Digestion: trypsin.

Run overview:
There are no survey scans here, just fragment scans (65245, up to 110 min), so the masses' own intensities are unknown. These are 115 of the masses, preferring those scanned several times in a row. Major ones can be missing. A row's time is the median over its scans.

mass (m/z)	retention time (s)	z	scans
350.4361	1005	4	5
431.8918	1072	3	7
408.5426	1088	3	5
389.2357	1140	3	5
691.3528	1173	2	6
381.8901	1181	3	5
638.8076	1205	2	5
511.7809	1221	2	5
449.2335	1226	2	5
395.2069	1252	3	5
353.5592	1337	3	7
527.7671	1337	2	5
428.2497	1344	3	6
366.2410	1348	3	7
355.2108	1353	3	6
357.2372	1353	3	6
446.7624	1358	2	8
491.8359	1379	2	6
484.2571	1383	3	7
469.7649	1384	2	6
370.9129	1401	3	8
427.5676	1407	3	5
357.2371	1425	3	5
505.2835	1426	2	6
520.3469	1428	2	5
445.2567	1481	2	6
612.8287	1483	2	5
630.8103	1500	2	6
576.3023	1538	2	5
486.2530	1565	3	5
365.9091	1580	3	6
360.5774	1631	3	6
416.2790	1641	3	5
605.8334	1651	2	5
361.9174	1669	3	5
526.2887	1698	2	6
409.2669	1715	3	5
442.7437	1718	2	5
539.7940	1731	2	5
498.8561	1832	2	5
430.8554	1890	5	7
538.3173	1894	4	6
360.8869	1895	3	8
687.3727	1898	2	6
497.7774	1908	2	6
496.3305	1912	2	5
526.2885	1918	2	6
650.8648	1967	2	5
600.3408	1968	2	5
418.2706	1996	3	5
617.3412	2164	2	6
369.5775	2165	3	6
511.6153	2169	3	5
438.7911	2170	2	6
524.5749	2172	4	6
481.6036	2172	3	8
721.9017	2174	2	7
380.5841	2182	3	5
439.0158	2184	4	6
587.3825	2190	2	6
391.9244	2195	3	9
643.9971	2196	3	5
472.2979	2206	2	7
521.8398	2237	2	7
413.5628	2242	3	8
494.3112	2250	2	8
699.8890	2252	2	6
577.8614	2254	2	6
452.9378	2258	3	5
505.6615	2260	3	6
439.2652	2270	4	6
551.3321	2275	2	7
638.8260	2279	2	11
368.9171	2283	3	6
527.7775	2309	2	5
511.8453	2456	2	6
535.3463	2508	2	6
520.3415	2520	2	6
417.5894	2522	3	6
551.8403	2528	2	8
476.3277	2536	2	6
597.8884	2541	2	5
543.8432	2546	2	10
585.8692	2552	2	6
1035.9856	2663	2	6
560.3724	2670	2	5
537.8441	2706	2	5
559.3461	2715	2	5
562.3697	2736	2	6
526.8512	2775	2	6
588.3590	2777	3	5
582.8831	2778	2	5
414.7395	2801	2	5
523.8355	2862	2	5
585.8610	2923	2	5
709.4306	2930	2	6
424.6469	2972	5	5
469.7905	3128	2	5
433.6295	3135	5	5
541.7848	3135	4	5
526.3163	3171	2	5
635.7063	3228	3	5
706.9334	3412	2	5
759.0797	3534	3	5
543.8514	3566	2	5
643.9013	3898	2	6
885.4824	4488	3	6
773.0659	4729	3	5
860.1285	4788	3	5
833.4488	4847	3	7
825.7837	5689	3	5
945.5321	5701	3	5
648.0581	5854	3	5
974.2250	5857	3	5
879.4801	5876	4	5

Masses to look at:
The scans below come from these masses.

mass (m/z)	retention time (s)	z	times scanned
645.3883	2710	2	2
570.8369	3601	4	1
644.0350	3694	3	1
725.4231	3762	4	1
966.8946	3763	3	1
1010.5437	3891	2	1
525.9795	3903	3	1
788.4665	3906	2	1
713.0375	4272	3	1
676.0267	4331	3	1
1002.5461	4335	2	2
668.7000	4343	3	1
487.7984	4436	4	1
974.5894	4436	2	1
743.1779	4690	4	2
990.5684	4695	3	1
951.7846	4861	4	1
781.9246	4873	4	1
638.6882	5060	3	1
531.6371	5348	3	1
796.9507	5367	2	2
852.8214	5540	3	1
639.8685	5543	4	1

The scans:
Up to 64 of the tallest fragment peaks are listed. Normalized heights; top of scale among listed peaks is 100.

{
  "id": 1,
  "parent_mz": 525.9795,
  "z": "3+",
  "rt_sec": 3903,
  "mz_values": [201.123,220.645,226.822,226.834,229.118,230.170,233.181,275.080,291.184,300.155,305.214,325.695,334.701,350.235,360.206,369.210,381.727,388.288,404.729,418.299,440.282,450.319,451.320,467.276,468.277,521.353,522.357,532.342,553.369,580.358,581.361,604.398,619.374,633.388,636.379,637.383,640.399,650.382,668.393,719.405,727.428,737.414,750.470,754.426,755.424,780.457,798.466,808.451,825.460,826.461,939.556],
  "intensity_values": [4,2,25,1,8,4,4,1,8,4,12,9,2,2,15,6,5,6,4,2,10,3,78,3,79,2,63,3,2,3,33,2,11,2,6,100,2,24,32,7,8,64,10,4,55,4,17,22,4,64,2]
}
Identified fragments:
ion	m/z
internal-LS	201.12
internal-ID	229.12
internal-AID	300.16
cleaved tag	305.21
a1	440.28
y1	451.32
b1	468.28
y2	522.36
a2	553.37
b2	581.36
y3-H2O	619.37
y3	637.38
a3	640.40
b3-H2O	650.38
b3	668.39
a4	727.43
b4-H2O	737.41
y4	750.47
b4	755.42
a5	798.47
b5-H2O	808.45
b5	826.46
Proposed peptide: [TMTpro]-YLSSAIDAK[TMTpro]
Estimated probability: 0.99

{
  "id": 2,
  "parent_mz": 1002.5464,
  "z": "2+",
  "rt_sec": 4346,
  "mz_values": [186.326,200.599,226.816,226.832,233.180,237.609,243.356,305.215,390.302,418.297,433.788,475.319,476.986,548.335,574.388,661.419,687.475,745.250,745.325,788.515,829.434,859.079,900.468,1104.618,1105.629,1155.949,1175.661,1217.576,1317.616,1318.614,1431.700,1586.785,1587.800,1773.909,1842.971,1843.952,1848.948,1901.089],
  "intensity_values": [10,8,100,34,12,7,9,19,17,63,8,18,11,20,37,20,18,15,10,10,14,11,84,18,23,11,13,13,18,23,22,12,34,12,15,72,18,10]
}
Identified fragments:
ion	m/z
cleaved tag	305.22
a1	390.30
b1	418.30
b2	475.32
b3	574.39
b4	687.48
b5	788.52
y8	829.43
y9	900.47
b9	1104.62
b9 13C	1105.63
b10	1175.66
y14	1317.62
y14 13C	1318.61
y17	1586.79
Proposed peptide: [TMTpro]-IGVLTSGGDAPGMNAAIR
Estimated probability: 0.90

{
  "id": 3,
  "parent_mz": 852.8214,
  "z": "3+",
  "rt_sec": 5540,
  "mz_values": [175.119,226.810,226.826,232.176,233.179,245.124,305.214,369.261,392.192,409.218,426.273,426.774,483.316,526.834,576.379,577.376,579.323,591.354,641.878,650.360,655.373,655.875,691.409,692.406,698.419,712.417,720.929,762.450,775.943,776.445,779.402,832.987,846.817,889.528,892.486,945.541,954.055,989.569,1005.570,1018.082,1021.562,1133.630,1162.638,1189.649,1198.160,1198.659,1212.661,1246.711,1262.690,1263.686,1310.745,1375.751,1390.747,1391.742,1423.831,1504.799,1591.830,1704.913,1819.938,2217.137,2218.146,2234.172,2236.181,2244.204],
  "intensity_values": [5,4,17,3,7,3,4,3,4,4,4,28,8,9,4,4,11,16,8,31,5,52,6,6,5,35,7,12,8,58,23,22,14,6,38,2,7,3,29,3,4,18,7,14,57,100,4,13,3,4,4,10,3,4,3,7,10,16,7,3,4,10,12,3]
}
Identified fragments:
ion	m/z
y1	175.12
y2-NH3	245.12
cleaved tag	305.21
b1 2+	369.26
y3-NH3	392.19
y3	409.22
b2 2+	426.77
b3 2+	483.32
b4 2+	526.83
y5	579.32
b5 2+	591.35
y6	650.36
b6 2+	655.88
b7 2+	712.42
b8 2+	776.45
y7	779.40
b9 2+	832.99
precursor-H2O 3+	846.82
b10 2+	889.53
y8	892.49
b11-NH3 2+	945.54
b11 2+	954.06
b12 2+	989.57
y9	1005.57
b13 2+	1018.08
y10	1133.63
y11	1246.71
b6	1310.75
y12	1375.75
b7	1423.83
y13	1504.80
y14	1591.83
y15	1704.91
y16	1819.94
Proposed peptide: [TMTpro]-K[TMTpro]DLSEELQILEAGLFSR
Estimated probability: 0.99

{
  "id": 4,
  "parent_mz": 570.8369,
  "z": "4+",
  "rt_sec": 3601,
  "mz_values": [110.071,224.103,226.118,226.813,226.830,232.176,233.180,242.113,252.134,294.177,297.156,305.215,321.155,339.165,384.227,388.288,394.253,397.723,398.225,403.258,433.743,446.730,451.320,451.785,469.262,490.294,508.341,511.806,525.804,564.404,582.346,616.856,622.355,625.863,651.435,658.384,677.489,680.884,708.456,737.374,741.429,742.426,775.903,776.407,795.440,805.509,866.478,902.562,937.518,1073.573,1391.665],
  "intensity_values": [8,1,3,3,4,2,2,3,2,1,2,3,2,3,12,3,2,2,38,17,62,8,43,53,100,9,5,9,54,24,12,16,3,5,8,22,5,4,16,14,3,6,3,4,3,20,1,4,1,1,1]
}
Identified fragments:
ion	m/z
Imm-H	110.07
internal-PGS-H2O	224.10
internal-QP	226.12
internal-PGS	242.11
internal-PPG	252.13
internal-GAPA	297.16
cleaved tag	305.22
internal-PPGS	339.17
y5-H2O 2+	394.25
b6 2+	398.23
y5 2+	403.26
b7 2+	433.74
y1	451.32
y6 2+	451.79
b8 2+	469.26
b3	490.29
b9 2+	525.80
y2	564.40
b10 2+	582.35
b11-H2O 2+	616.86
b11 2+	625.86
y3	651.44
b5	658.38
b12-H2O 2+	680.88
y4	708.46
b6	795.44
y5	805.51
b7	866.48
y6	902.56
b8	937.52
Proposed peptide: [TMTpro]-GGAPAHAALLSQPPGSLK[TMTpro]
Estimated probability: 0.99

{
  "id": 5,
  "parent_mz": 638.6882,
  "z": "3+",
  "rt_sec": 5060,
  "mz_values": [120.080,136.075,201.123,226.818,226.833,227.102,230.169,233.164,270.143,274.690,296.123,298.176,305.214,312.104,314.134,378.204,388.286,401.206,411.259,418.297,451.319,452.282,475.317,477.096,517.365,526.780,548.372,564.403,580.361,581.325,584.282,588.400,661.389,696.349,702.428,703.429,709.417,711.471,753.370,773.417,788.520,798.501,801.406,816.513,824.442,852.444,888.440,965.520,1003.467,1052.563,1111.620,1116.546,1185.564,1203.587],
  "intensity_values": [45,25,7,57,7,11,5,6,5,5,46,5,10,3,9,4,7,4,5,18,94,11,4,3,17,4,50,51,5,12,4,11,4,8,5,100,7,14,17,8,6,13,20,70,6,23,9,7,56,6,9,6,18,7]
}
Identified fragments:
ion	m/z
Imm-F	120.08
Imm-Y	136.08
cleaved tag	305.21
y1	451.32
b1	452.28
y2	564.40
b2	581.33
y3	711.47
a4	773.42
y4	798.50
b4	801.41
b5	888.44
b6	1003.47
b7	1116.55
b8-H2O	1185.56
b8	1203.59
Proposed peptide: [TMTpro]-FEGYSDLSFIK[TMTpro]
Estimated probability: 0.99

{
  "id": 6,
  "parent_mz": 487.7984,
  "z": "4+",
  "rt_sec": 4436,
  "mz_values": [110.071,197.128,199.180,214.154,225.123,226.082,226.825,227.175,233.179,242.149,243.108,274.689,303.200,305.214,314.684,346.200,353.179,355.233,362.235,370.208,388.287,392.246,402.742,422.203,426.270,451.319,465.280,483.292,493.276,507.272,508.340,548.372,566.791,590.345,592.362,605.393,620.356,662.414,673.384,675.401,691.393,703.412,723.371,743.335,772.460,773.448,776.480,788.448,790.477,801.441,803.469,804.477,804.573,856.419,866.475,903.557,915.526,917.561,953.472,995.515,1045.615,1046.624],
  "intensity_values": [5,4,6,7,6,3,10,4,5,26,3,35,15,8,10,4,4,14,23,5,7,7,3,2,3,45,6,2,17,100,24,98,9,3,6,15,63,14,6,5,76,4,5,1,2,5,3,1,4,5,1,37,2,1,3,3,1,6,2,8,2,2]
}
Identified fragments:
ion	m/z
internal-LI-CO	199.18
internal-IQ-CO	214.15
internal-LI	227.18
internal-IQ	242.15
internal-QN	243.11
y2 2+	274.69
cleaved tag	305.21
internal-LIQ	355.23
internal-QIQ	370.21
b1	392.25
internal-ALIQ	426.27
y1	451.32
precursor-H2O 4+	483.29
b2	507.27
y2	548.37
a3	592.36
b3	620.36
y3	662.41
b4-H2O	673.38
b4	691.39
y4-H2O	772.46
y4-NH3	773.45
a5	776.48
y4	790.48
b5	804.48
y5	903.56
b6	917.56
b7	1045.62
b7 13C	1046.62
Proposed peptide: [TMTpro]-SDIALIQIQNPK[TMTpro]
Estimated probability: 0.99
Apparently also in the isolation window: [TMTpro]-GMPLYEHIAELNGTPGK[TMTpro]/5 at m/z 487.87, with b2 493.28, y2 508.34, y3 605.39, b4 703.41, b5 866.48, b6 995.52

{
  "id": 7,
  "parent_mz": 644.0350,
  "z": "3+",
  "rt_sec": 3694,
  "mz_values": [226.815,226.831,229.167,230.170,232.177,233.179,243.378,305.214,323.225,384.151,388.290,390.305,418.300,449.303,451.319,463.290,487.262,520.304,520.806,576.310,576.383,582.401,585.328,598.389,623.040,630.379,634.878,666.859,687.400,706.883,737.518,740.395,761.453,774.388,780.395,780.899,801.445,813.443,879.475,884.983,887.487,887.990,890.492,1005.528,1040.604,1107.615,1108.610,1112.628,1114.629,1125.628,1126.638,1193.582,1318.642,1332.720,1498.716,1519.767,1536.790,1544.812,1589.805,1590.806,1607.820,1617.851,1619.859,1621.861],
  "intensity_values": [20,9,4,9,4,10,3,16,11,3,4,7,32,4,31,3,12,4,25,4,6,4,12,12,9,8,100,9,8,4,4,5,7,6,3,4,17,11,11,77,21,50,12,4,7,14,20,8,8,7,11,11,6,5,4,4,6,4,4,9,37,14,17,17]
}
Identified fragments:
ion	m/z
cleaved tag	305.21
y1	451.32
b3 2+	463.29
b4 2+	520.81
b5 2+	585.33
y2	598.39
b6 2+	666.86
b1	737.52
b7 2+	740.40
y3	761.45
y4	890.49
y5	1005.53
b4	1040.60
y7	1193.58
b6	1332.72
Proposed peptide: [TMTpro]-K[TMTpro]GMDEYFK[TMTpro]
Estimated probability: 0.99

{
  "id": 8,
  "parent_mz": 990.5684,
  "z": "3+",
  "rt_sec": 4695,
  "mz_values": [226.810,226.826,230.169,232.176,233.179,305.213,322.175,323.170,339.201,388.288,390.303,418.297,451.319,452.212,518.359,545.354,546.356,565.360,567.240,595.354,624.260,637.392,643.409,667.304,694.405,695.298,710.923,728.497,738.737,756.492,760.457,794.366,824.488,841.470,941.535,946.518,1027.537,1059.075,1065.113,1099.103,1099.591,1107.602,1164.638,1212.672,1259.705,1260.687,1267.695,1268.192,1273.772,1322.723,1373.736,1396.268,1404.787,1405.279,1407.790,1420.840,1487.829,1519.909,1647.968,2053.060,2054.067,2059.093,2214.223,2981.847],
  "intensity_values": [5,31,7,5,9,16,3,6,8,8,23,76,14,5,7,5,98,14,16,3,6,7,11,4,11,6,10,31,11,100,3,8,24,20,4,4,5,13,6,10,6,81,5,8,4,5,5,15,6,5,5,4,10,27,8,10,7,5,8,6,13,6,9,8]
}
Identified fragments:
ion	m/z
cleaved tag	305.21
internal-PPQ	323.17
internal-QPL	339.20
a1	390.30
b1	418.30
y1	451.32
internal-PPQE	452.21
a2	518.36
b2	546.36
y2	565.36
internal-PPQED	567.24
internal-PPQEDG	624.26
y5 2+	637.39
b3	643.41
y3	694.41
y6 2+	710.92
a4	728.50
b4	756.49
y7 2+	760.46
y9 2+	824.49
y4	841.47
y11 2+	946.52
y13 2+	1059.08
b14 2+	1065.11
y14 2+	1107.60
y16 2+	1212.67
y17-H2O 2+	1267.70
y17-NH3 2+	1268.19
y5	1273.77
b9	1322.72
y6	1420.84
y7	1519.91
y9	1647.97
Proposed peptide: [TMTpro]-IQPLPPQEDGAVFK[TMTpro]FENK[TMTpro]
Estimated probability: 0.99

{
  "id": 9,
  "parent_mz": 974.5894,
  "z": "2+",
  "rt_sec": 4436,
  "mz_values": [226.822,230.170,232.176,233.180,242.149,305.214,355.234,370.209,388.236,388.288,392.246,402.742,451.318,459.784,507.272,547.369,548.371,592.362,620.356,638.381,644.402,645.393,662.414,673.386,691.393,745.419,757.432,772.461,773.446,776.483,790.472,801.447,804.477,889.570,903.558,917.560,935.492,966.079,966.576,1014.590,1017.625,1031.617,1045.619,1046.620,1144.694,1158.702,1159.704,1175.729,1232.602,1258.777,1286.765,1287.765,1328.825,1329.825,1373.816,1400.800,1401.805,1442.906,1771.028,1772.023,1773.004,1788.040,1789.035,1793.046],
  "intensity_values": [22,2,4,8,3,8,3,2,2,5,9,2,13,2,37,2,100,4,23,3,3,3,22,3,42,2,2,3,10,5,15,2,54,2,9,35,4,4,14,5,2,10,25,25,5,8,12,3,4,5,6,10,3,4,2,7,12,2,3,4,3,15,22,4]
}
Same neutral mass as scan 6, in a different charge state and at about the same time. Recurring here: that scan's b5, b6, b7, y1, y2, y3, y4 and y5.
Identified fragments:
ion	m/z
internal-IQ	242.15
cleaved tag	305.21
internal-LIQ	355.23
internal-QIQ	370.21
b1	392.25
y1	451.32
b2	507.27
y2	548.37
a3	592.36
b3	620.36
y3-H2O	644.40
y3-NH3	645.39
y3	662.41
b4-H2O	673.39
b4	691.39
y4-H2O	772.46
y4-NH3	773.45
a5	776.48
y4	790.47
b5	804.48
a6	889.57
y5	903.56
b6	917.56
precursor-NH3 2+	966.08
y6-NH3	1014.59
a7	1017.63
y6	1031.62
b7	1045.62
b7 13C	1046.62
y7	1144.69
b8	1158.70
b9	1286.77
y9	1328.83
y9 13C	1329.83
b10	1400.80
b10 13C	1401.81
Proposed peptide: [TMTpro]-SDIALIQIQNPK[TMTpro]
Estimated probability: 0.99

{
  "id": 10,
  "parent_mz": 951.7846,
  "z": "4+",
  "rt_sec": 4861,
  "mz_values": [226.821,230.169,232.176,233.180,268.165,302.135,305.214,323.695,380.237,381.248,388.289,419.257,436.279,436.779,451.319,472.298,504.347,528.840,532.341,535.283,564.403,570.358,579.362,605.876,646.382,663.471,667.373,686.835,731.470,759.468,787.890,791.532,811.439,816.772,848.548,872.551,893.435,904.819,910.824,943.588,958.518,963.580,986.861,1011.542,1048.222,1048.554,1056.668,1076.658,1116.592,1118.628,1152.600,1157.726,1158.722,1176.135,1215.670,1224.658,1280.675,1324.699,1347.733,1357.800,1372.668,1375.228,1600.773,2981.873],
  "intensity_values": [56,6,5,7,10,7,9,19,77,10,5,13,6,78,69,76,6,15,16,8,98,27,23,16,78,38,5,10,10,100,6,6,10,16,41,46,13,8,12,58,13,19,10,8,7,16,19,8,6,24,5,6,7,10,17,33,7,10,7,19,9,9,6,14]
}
Identified fragments:
ion	m/z
internal-TAE	302.14
cleaved tag	305.21
b1	419.26
y1	451.32
a2	504.35
b2	532.34
y2	564.40
b3	646.38
y3	663.47
a4	731.47
b4	759.47
y4	791.53
y5	848.55
b5	872.55
b6	943.59
y6	963.58
b7	1056.67
y7	1076.66
y15 2+	1118.63
b8	1157.73
b8 13C	1158.72
b10	1357.80
Proposed peptide: [TMTpro]-NLNILALTAEPNGK[TMTpro]HTETSDIDGQVIK[TMTpro]
Estimated probability: 0.99

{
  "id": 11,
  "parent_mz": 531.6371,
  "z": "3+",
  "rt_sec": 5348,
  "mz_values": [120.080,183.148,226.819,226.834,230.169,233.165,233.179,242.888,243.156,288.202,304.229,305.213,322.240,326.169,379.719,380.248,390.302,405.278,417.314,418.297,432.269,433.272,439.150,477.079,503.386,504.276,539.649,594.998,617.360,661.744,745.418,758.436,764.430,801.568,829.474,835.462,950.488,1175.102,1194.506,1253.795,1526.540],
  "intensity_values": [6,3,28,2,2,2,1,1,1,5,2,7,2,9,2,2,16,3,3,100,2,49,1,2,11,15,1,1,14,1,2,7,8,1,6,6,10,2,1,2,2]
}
Identified fragments:
ion	m/z
Imm-F	120.08
y2	288.20
cleaved tag	305.21
internal-PLD	326.17
a1	405.28
b1	433.27
y4	504.28
y5	617.36
b4	758.44
y6	764.43
b5	829.47
y7	835.46
y8	950.49
Proposed peptide: [TMTpro]-QPLDAFLSELR
Estimated probability: 0.99

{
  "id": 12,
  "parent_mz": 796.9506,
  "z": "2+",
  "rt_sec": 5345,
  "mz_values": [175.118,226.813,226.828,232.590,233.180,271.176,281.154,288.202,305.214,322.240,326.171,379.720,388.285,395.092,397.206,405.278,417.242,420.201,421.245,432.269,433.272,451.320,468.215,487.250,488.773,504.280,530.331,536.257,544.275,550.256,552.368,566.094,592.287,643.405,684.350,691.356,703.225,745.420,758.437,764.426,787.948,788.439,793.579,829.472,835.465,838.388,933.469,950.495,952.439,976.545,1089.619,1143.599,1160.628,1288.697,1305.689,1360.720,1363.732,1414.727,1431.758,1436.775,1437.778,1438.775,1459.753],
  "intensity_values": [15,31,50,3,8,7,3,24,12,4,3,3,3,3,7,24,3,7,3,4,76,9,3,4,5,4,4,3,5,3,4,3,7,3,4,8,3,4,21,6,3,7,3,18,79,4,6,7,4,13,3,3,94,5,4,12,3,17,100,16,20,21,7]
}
Same neutral mass as scan 11, at another charge and at about the same time. Recurring here: scan 11's b1, b4, b5, y2, y4, y6, y7 and y8.
Identified fragments:
ion	m/z
y1	175.12
y2-NH3	271.18
y2	288.20
cleaved tag	305.21
internal-PLD	326.17
internal-PLDA	397.21
a1	405.28
y3	417.24
b1	433.27
y4-NH3	487.25
y4	504.28
b2	530.33
internal-PLDAF	544.28
b3	643.41
b4	758.44
y6	764.43
precursor-H2O 2+	787.95
precursor-NH3 2+	788.44
b5	829.47
y7	835.47
y8-NH3	933.47
y8	950.50
b6	976.55
b7	1089.62
y10-NH3	1143.60
y10	1160.63
b9-NH3	1288.70
b9	1305.69
Proposed peptide: [TMTpro]-QPLDAFLSELR
Estimated probability: 0.99
Apparently also in the isolation window: [TMTpro]-DGDVM[Oxidation]NFLFNV/2 at m/z 795.89, with b3 592.29, b4 691.36, b5 838.39, b6 952.44

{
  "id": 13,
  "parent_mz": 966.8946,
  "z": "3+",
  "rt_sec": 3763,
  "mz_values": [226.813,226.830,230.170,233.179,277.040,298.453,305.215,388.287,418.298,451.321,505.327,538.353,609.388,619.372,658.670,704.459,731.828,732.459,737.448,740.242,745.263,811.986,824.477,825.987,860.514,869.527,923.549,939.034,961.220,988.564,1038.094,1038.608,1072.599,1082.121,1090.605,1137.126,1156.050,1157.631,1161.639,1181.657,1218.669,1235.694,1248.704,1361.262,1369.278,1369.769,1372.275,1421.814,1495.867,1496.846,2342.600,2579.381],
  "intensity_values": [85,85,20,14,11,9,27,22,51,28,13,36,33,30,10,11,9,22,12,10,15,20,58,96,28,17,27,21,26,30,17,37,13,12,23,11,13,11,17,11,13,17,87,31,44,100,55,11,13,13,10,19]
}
Identified fragments:
ion	m/z
cleaved tag	305.22
b1	418.30
y1	451.32
b2	505.33
y2	538.35
y3	609.39
b3	619.37
a4	704.46
b4	732.46
y4	737.45
y5	824.48
b10 2+	825.99
b5	860.51
y11 2+	869.53
y6	923.55
b12 2+	939.03
precursor-NH3 3+	961.22
b13 2+	988.56
b14 2+	1038.09
b7-H2O	1072.60
b7	1090.61
b16-NH3 2+	1137.13
b8	1161.64
b9	1218.67
y9	1248.70
Proposed peptide: [TMTpro]-LSNLQTEAGK[TMTpro]PEVVSQASK[TMTpro]
Estimated probability: 0.99

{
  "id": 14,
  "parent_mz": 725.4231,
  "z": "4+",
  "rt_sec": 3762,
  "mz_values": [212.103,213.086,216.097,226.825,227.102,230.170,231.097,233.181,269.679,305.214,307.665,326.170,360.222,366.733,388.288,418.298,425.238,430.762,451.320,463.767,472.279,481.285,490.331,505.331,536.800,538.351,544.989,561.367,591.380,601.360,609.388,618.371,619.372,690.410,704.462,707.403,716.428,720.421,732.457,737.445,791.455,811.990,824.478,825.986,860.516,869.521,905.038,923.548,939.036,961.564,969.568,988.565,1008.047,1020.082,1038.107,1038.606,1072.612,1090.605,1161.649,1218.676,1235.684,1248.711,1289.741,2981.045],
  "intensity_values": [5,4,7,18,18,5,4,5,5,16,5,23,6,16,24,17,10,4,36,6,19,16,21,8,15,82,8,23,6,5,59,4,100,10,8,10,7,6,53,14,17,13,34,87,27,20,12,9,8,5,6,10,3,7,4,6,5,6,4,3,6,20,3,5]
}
Same neutral mass as scan 13, in a different charge state and at about the same time. The peaks in common include scan 13's y1, y2, y3, y4, y5, y6, y9 and y11 2+.
Identified fragments:
ion	m/z
internal-TE-H2O	213.09
internal-SQ	216.10
internal-PE	227.10
internal-TE	231.10
y2 2+	269.68
cleaved tag	305.21
internal-PEV	326.17
y4-H2O 2+	360.22
b1	418.30
internal-PEVV	425.24
y1	451.32
internal-GK[TMTpro]	490.33
b2	505.33
y2	538.35
internal-AGK[TMTpro]	561.37
a3	591.38
b3-H2O	601.36
y3	609.39
b3	619.37
internal-EAGK[TMTpro]	690.41
a4	704.46
internal-GK[TMTpro]PE	716.43
y4-NH3	720.42
b4	732.46
y4	737.45
y5	824.48
b10 2+	825.99
b5	860.52
y11 2+	869.52
y12 2+	905.04
y6	923.55
b12 2+	939.04
b6	961.56
y13 2+	969.57
b13 2+	988.57
y14 2+	1020.08
b14 2+	1038.11
b14 2+ 13C	1038.61
b7	1090.61
b8	1161.65
y9	1248.71
Proposed peptide: [TMTpro]-LSNLQTEAGK[TMTpro]PEVVSQASK[TMTpro]
Estimated probability: 0.99

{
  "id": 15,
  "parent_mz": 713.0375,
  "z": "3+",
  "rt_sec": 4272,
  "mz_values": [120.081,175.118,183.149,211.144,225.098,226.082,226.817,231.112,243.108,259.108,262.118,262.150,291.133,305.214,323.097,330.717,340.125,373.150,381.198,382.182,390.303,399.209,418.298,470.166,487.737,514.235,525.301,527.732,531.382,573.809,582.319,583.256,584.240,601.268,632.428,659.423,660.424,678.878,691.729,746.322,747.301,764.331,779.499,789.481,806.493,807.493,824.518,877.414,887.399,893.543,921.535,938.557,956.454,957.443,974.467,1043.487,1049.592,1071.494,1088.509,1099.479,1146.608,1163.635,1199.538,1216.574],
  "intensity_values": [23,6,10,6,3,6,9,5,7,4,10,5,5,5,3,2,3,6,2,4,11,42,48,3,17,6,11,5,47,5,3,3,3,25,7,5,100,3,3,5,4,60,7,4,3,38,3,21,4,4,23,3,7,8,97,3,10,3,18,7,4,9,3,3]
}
Identified fragments:
ion	m/z
Imm-F	120.08
y1	175.12
internal-PL-CO	183.15
internal-PL	211.14
internal-HS	225.10
internal-NQ	243.11
internal-FN	262.12
y2	262.15
cleaved tag	305.21
internal-SDH	340.13
y3-H2O	381.20
y3-NH3	382.18
a1	390.30
y3	399.21
b1	418.30
y8 2+	487.74
y4	514.24
b2	531.38
y5-H2O	583.26
y5-NH3	584.24
y5	601.27
a3	632.43
b3	660.42
y6-H2O	746.32
y6-NH3	747.30
y6	764.33
a4	779.50
b4-H2O	789.48
b4	807.49
y7	877.41
a5	893.54
b5	921.54
y8-H2O	956.45
y8-NH3	957.44
y8	974.47
b6	1049.59
y9	1088.51
b7-NH3	1146.61
b7	1163.64
y10-NH3	1199.54
y10	1216.57
Proposed peptide: [TMTpro]-IIEFNQNPLYSDHSR
Estimated probability: 0.99

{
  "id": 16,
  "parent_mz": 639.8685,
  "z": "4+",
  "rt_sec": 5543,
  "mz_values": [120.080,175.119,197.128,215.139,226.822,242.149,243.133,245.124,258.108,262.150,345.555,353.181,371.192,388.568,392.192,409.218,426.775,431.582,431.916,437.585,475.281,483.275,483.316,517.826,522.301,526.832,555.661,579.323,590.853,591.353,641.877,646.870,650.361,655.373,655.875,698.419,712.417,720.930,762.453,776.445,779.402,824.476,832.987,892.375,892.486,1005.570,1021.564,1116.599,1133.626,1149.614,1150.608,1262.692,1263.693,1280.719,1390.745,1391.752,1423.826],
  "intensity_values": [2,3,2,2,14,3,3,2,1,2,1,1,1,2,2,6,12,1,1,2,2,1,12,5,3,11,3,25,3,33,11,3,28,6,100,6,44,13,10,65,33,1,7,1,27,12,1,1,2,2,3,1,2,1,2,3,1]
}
The same neutral mass as scan 3, at another charge and at about the same time. The peaks in common include that scan's y1, y3, y5, y6, y7, y8, y9 and y10.
Identified fragments:
ion	m/z
Imm-F	120.08
y1	175.12
internal-EL-CO	215.14
internal-LQ	242.15
internal-EL	243.13
y2-NH3	245.12
internal-EAG	258.11
y2	262.15
internal-ELQ-H2O	353.18
internal-ELQ	371.19
y3-NH3	392.19
y3	409.22
b2 2+	426.78
b3 2+	483.32
b4-H2O 2+	517.83
y4	522.30
b4 2+	526.83
y5	579.32
b5 2+	591.35
b6-H2O 2+	646.87
y6	650.36
b6 2+	655.88
b7 2+	712.42
b8 2+	776.45
y7	779.40
b9-NH3 2+	824.48
b9 2+	832.99
y8	892.49
y9	1005.57
y10-NH3	1116.60
y10	1133.63
b7	1423.83
Proposed peptide: [TMTpro]-K[TMTpro]DLSEELQILEAGLFSR
Estimated probability: 0.99

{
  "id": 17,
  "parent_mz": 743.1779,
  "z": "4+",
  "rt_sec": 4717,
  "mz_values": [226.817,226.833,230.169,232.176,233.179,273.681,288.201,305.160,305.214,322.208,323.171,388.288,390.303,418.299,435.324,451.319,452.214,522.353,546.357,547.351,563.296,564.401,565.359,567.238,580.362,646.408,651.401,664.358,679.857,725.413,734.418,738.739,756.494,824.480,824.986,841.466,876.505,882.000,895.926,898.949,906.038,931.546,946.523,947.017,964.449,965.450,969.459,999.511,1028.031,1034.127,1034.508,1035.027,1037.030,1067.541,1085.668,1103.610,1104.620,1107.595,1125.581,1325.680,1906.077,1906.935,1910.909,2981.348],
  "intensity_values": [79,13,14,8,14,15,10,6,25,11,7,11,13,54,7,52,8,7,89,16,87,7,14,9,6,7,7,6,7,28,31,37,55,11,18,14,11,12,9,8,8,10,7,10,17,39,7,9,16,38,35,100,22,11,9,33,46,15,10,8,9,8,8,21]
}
The same neutral mass as scan 8, at another charge and at about the same time. The peaks in common include that scan's b2, b4, y1, y2, y4, y9 2+, y11 2+ and y14 2+.
Identified fragments:
ion	m/z
cleaved tag	305.21
internal-PPQ	323.17
a1	390.30
b1	418.30
y1	451.32
internal-PPQE	452.21
b2	546.36
y2-H2O	547.35
y2	565.36
internal-PPQED	567.24
y14 3+	738.74
b4	756.49
y9 2+	824.48
y9 2+ 13C	824.99
y4	841.47
y10 2+	882.00
y11 2+	946.52
y11 2+ 13C	947.02
y14 2+	1107.60
Proposed peptide: [TMTpro]-IQPLPPQEDGAVFK[TMTpro]FENK[TMTpro]
Estimated probability: 0.99

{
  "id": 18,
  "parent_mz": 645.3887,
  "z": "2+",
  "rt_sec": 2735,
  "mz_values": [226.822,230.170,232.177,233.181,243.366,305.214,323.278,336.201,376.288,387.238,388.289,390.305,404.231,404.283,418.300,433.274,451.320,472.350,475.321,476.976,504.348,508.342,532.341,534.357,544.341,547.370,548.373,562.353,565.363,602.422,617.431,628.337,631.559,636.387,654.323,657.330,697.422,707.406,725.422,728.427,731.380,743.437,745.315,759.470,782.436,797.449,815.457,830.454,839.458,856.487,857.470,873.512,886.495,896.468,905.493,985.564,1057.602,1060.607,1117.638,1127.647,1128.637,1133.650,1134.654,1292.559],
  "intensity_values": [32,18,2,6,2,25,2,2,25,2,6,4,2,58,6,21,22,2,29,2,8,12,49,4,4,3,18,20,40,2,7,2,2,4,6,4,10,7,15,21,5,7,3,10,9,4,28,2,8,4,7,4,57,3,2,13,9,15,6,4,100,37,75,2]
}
Identified fragments:
ion	m/z
cleaved tag	305.21
a1	376.29
b1	404.28
y1	451.32
b2	475.32
y2	508.34
a3	534.36
b3-H2O	544.34
b3	562.35
y3	565.36
precursor-H2O 2+	636.39
a4	697.42
b4-H2O	707.41
b4	725.42
y4	728.43
b5	782.44
y5-H2O	797.45
y5	815.46
b6	839.46
y6	886.50
Proposed peptide: [TMTpro]-VASYGGK[TMTpro]
Estimated probability: 0.99

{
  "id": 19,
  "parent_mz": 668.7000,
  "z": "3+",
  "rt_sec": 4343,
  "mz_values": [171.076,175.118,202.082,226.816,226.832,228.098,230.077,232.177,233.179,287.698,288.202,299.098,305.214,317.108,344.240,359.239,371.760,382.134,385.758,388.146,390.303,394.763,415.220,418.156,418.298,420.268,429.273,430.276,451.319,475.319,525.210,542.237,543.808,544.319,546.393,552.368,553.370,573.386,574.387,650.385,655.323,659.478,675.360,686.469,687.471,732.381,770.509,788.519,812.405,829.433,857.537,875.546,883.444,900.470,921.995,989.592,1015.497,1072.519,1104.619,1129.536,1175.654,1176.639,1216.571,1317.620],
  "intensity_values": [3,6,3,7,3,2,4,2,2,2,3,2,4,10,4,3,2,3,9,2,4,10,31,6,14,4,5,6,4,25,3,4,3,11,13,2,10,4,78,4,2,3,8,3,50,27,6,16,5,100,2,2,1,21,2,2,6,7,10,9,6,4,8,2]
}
The same neutral mass as scan 2, at another charge and at about the same time. Shared peaks include that scan's b3, b4, b5, b9, b10, y8, y9 and y14.
Identified fragments:
ion	m/z
y1	175.12
internal-SGG	202.08
internal-GGD	230.08
y2	288.20
cleaved tag	305.21
internal-SGGD	317.11
y3	359.24
a1	390.30
y8 2+	415.22
b1	418.30
y4	430.28
b2	475.32
internal-PGMNAA	542.24
y5	544.32
a3	546.39
b3	574.39
a4	659.48
y6	675.36
b4	687.47
y7	732.38
b5-H2O	770.51
b5	788.52
y8-NH3	812.41
y8	829.43
b6-H2O	857.54
b6	875.55
y9-NH3	883.44
y9	900.47
b8	989.59
y10	1015.50
y11	1072.52
b9	1104.62
y12	1129.54
b10	1175.65
y13	1216.57
y14	1317.62
Proposed peptide: [TMTpro]-IGVLTSGGDAPGMNAAIR
Estimated probability: 0.99

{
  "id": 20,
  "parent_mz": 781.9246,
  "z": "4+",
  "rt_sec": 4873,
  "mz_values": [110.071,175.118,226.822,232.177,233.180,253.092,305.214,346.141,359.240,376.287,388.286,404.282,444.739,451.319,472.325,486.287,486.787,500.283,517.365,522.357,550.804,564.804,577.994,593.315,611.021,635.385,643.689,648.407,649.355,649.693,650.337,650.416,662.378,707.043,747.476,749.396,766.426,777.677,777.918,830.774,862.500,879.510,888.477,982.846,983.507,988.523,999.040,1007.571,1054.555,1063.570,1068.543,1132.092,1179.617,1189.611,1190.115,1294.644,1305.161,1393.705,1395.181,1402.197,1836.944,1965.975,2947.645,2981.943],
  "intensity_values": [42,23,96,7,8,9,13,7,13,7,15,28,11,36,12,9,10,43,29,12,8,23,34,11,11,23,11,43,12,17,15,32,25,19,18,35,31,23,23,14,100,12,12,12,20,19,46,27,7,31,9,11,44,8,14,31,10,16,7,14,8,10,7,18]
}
Identified fragments:
ion	m/z
Imm-H	110.07
y1	175.12
internal-DH	253.09
cleaved tag	305.21
internal-MVD	346.14
y3	359.24
a1	376.29
b1	404.28
y4	472.33
b6 2+	500.28
b2	517.37
b7 2+	564.80
b10 3+	577.99
b8 2+	593.32
b11 3+	611.02
y5	635.39
b3	648.41
b12 3+	649.36
b12 3+ 13C	649.69
b9 2+	650.34
b4	747.48
b15 3+	749.40
y6	766.43
b17 3+	830.77
b5	862.50
y7	879.51
y15 2+	999.04
y8	1007.57
y16-H2O 2+	1054.56
y16 2+	1063.57
y17 2+	1132.09
y10	1179.62
y18 2+	1189.61
y18 2+ 13C	1190.12
y11	1294.64
y12	1393.71
Proposed peptide: [TMTpro]-VIMVDHEGNK[TMTpro]VDGDQIMYIIAR
Estimated probability: 0.99

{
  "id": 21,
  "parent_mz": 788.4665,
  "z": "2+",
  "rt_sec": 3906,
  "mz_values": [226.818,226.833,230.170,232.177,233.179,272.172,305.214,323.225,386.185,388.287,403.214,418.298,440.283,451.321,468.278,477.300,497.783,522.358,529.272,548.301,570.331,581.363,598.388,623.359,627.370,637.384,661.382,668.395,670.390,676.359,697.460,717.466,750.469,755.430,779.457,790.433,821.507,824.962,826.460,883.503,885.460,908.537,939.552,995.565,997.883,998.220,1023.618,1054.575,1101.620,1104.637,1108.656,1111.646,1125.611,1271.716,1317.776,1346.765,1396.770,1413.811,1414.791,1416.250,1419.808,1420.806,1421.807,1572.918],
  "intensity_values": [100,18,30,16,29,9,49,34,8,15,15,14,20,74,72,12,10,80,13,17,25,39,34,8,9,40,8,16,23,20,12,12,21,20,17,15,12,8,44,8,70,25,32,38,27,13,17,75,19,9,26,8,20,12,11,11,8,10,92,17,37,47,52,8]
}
Same neutral mass as scan 1, in a different charge state and at about the same time. Shared peaks include scan 1's b2, b3, b4, b5, y1, y2, y3 and y4.
Identified fragments:
ion	m/z
cleaved tag	305.21
a1	440.28
y1	451.32
b1	468.28
y2	522.36
b2	581.36
y3	637.38
b3	668.40
y4	750.47
b4	755.43
precursor-H2O 2+	779.46
y5	821.51
b5	826.46
y6	908.54
b6	939.55
y7	995.57
b7	1054.58
y8	1108.66
b8	1125.61
Proposed peptide: [TMTpro]-YLSSAIDAK[TMTpro]
Estimated probability: 0.99

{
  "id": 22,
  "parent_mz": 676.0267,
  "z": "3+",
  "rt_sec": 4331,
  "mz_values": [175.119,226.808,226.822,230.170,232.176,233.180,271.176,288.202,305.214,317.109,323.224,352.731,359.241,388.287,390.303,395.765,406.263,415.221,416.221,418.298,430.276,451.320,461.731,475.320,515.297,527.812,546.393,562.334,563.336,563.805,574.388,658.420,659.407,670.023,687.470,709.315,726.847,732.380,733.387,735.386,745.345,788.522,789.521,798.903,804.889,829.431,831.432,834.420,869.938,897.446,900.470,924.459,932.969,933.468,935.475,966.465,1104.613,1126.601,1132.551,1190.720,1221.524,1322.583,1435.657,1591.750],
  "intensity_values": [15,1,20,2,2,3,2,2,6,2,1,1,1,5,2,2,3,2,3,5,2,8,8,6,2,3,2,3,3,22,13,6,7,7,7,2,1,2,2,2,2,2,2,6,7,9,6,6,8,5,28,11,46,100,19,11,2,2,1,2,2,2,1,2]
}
Against scan 2, this peptide measures about 21.98 Da heavier. The peaks in common include scan 2's b1, b2, b3, b4, b5, y8 and y9. Shifted by that mass: scan 2's b9 to 1126.60.
Identified fragments:
ion	m/z
y1	175.12
y2-NH3	271.18
y2	288.20
cleaved tag	305.21
y3	359.24
a1	390.30
y8 2+	415.22
b1	418.30
y4	430.28
b2	475.32
a3	546.39
b3	574.39
precursor-H2O 3+	670.02
b4	687.47
y15 2+	726.85
y7	732.38
b5	788.52
y17 2+	804.89
y8	829.43
y9	900.47
b9	1126.60
y13-NH3	1221.52
y14-NH3	1322.58
y15-NH3	1435.66
y17-NH3	1591.75
Proposed peptide: [TMTpro]-IGVLTSGGDAPGMNAAIR + a sodium ion in place of a proton (+21.982 Da) (site open)
Estimated probability: 0.90

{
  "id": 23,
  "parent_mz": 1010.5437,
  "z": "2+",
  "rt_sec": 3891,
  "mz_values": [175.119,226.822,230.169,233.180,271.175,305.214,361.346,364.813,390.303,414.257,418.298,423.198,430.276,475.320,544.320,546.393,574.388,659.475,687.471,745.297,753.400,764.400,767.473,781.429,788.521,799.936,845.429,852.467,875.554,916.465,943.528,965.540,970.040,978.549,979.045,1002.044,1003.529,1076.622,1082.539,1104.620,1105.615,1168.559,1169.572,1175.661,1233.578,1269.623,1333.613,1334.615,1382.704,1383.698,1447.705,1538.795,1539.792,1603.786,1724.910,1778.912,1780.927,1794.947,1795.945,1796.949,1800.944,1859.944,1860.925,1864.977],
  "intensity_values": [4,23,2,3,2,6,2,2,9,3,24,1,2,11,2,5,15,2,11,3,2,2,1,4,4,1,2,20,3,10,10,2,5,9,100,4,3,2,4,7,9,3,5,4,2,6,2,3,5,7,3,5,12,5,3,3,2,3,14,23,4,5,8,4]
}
Relative to scan 2, the neutral mass is about 15.99 Da heavier. Shared peaks include that scan's b1, b2, b3, b4, b5, b9 and b10. Moved by the same mass: scan 2's y8 to 845.43, y9 to 916.47, y14 to 1333.61.
Identified fragments:
ion	m/z
y1	175.12
y2-NH3	271.18
cleaved tag	305.21
a1	390.30
b1	418.30
y4	430.28
b2	475.32
y5	544.32
a3	546.39
b3	574.39
a4	659.48
b4	687.47
y8-CH4SO	781.43
b5	788.52
y8	845.43
y9-CH4SO	852.47
b6	875.55
y9	916.47
precursor-CH4SO 2+	978.55
a9	1076.62
b9	1104.62
b9 13C	1105.62
b10	1175.66
y14-CH4SO	1269.62
y14	1333.61
y15-CH4SO	1382.70
y15-CH4SO 13C	1383.70
y17-CH4SO	1538.80
Proposed peptide: [TMTpro]-IGVLTSGGDAPGM[Oxidation]NAAIR
Estimated probability: 0.99

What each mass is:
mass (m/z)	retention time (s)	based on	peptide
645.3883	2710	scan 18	[TMTpro]-VASYGGK[TMTpro]
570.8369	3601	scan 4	[TMTpro]-GGAPAHAALLSQPPGSLK[TMTpro]
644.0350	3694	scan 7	[TMTpro]-K[TMTpro]GMDEYFK[TMTpro]
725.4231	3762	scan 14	[TMTpro]-LSNLQTEAGK[TMTpro]PEVVSQASK[TMTpro]
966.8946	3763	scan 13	[TMTpro]-LSNLQTEAGK[TMTpro]PEVVSQASK[TMTpro]
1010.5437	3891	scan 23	[TMTpro]-IGVLTSGGDAPGM[Oxidation]NAAIR
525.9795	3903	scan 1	[TMTpro]-YLSSAIDAK[TMTpro]
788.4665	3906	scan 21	[TMTpro]-YLSSAIDAK[TMTpro]
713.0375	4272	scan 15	[TMTpro]-IIEFNQNPLYSDHSR
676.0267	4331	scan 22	[TMTpro]-IGVLTSGGDAPGMNAAIR plus a sodium ion in place of a proton (+21.982 Da), site not determined
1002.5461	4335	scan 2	[TMTpro]-IGVLTSGGDAPGMNAAIR
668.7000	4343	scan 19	[TMTpro]-IGVLTSGGDAPGMNAAIR
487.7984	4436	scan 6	[TMTpro]-SDIALIQIQNPK[TMTpro]
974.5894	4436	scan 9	[TMTpro]-SDIALIQIQNPK[TMTpro]
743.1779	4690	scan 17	[TMTpro]-IQPLPPQEDGAVFK[TMTpro]FENK[TMTpro]
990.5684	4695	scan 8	[TMTpro]-IQPLPPQEDGAVFK[TMTpro]FENK[TMTpro]
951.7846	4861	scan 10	[TMTpro]-NLNILALTAEPNGK[TMTpro]HTETSDIDGQVIK[TMTpro]
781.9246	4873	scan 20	[TMTpro]-VIMVDHEGNK[TMTpro]VDGDQIMYIIAR
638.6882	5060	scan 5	[TMTpro]-FEGYSDLSFIK[TMTpro]
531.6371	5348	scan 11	[TMTpro]-QPLDAFLSELR
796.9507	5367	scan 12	[TMTpro]-QPLDAFLSELR
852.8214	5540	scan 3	[TMTpro]-K[TMTpro]DLSEELQILEAGLFSR
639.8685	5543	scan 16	[TMTpro]-K[TMTpro]DLSEELQILEAGLFSR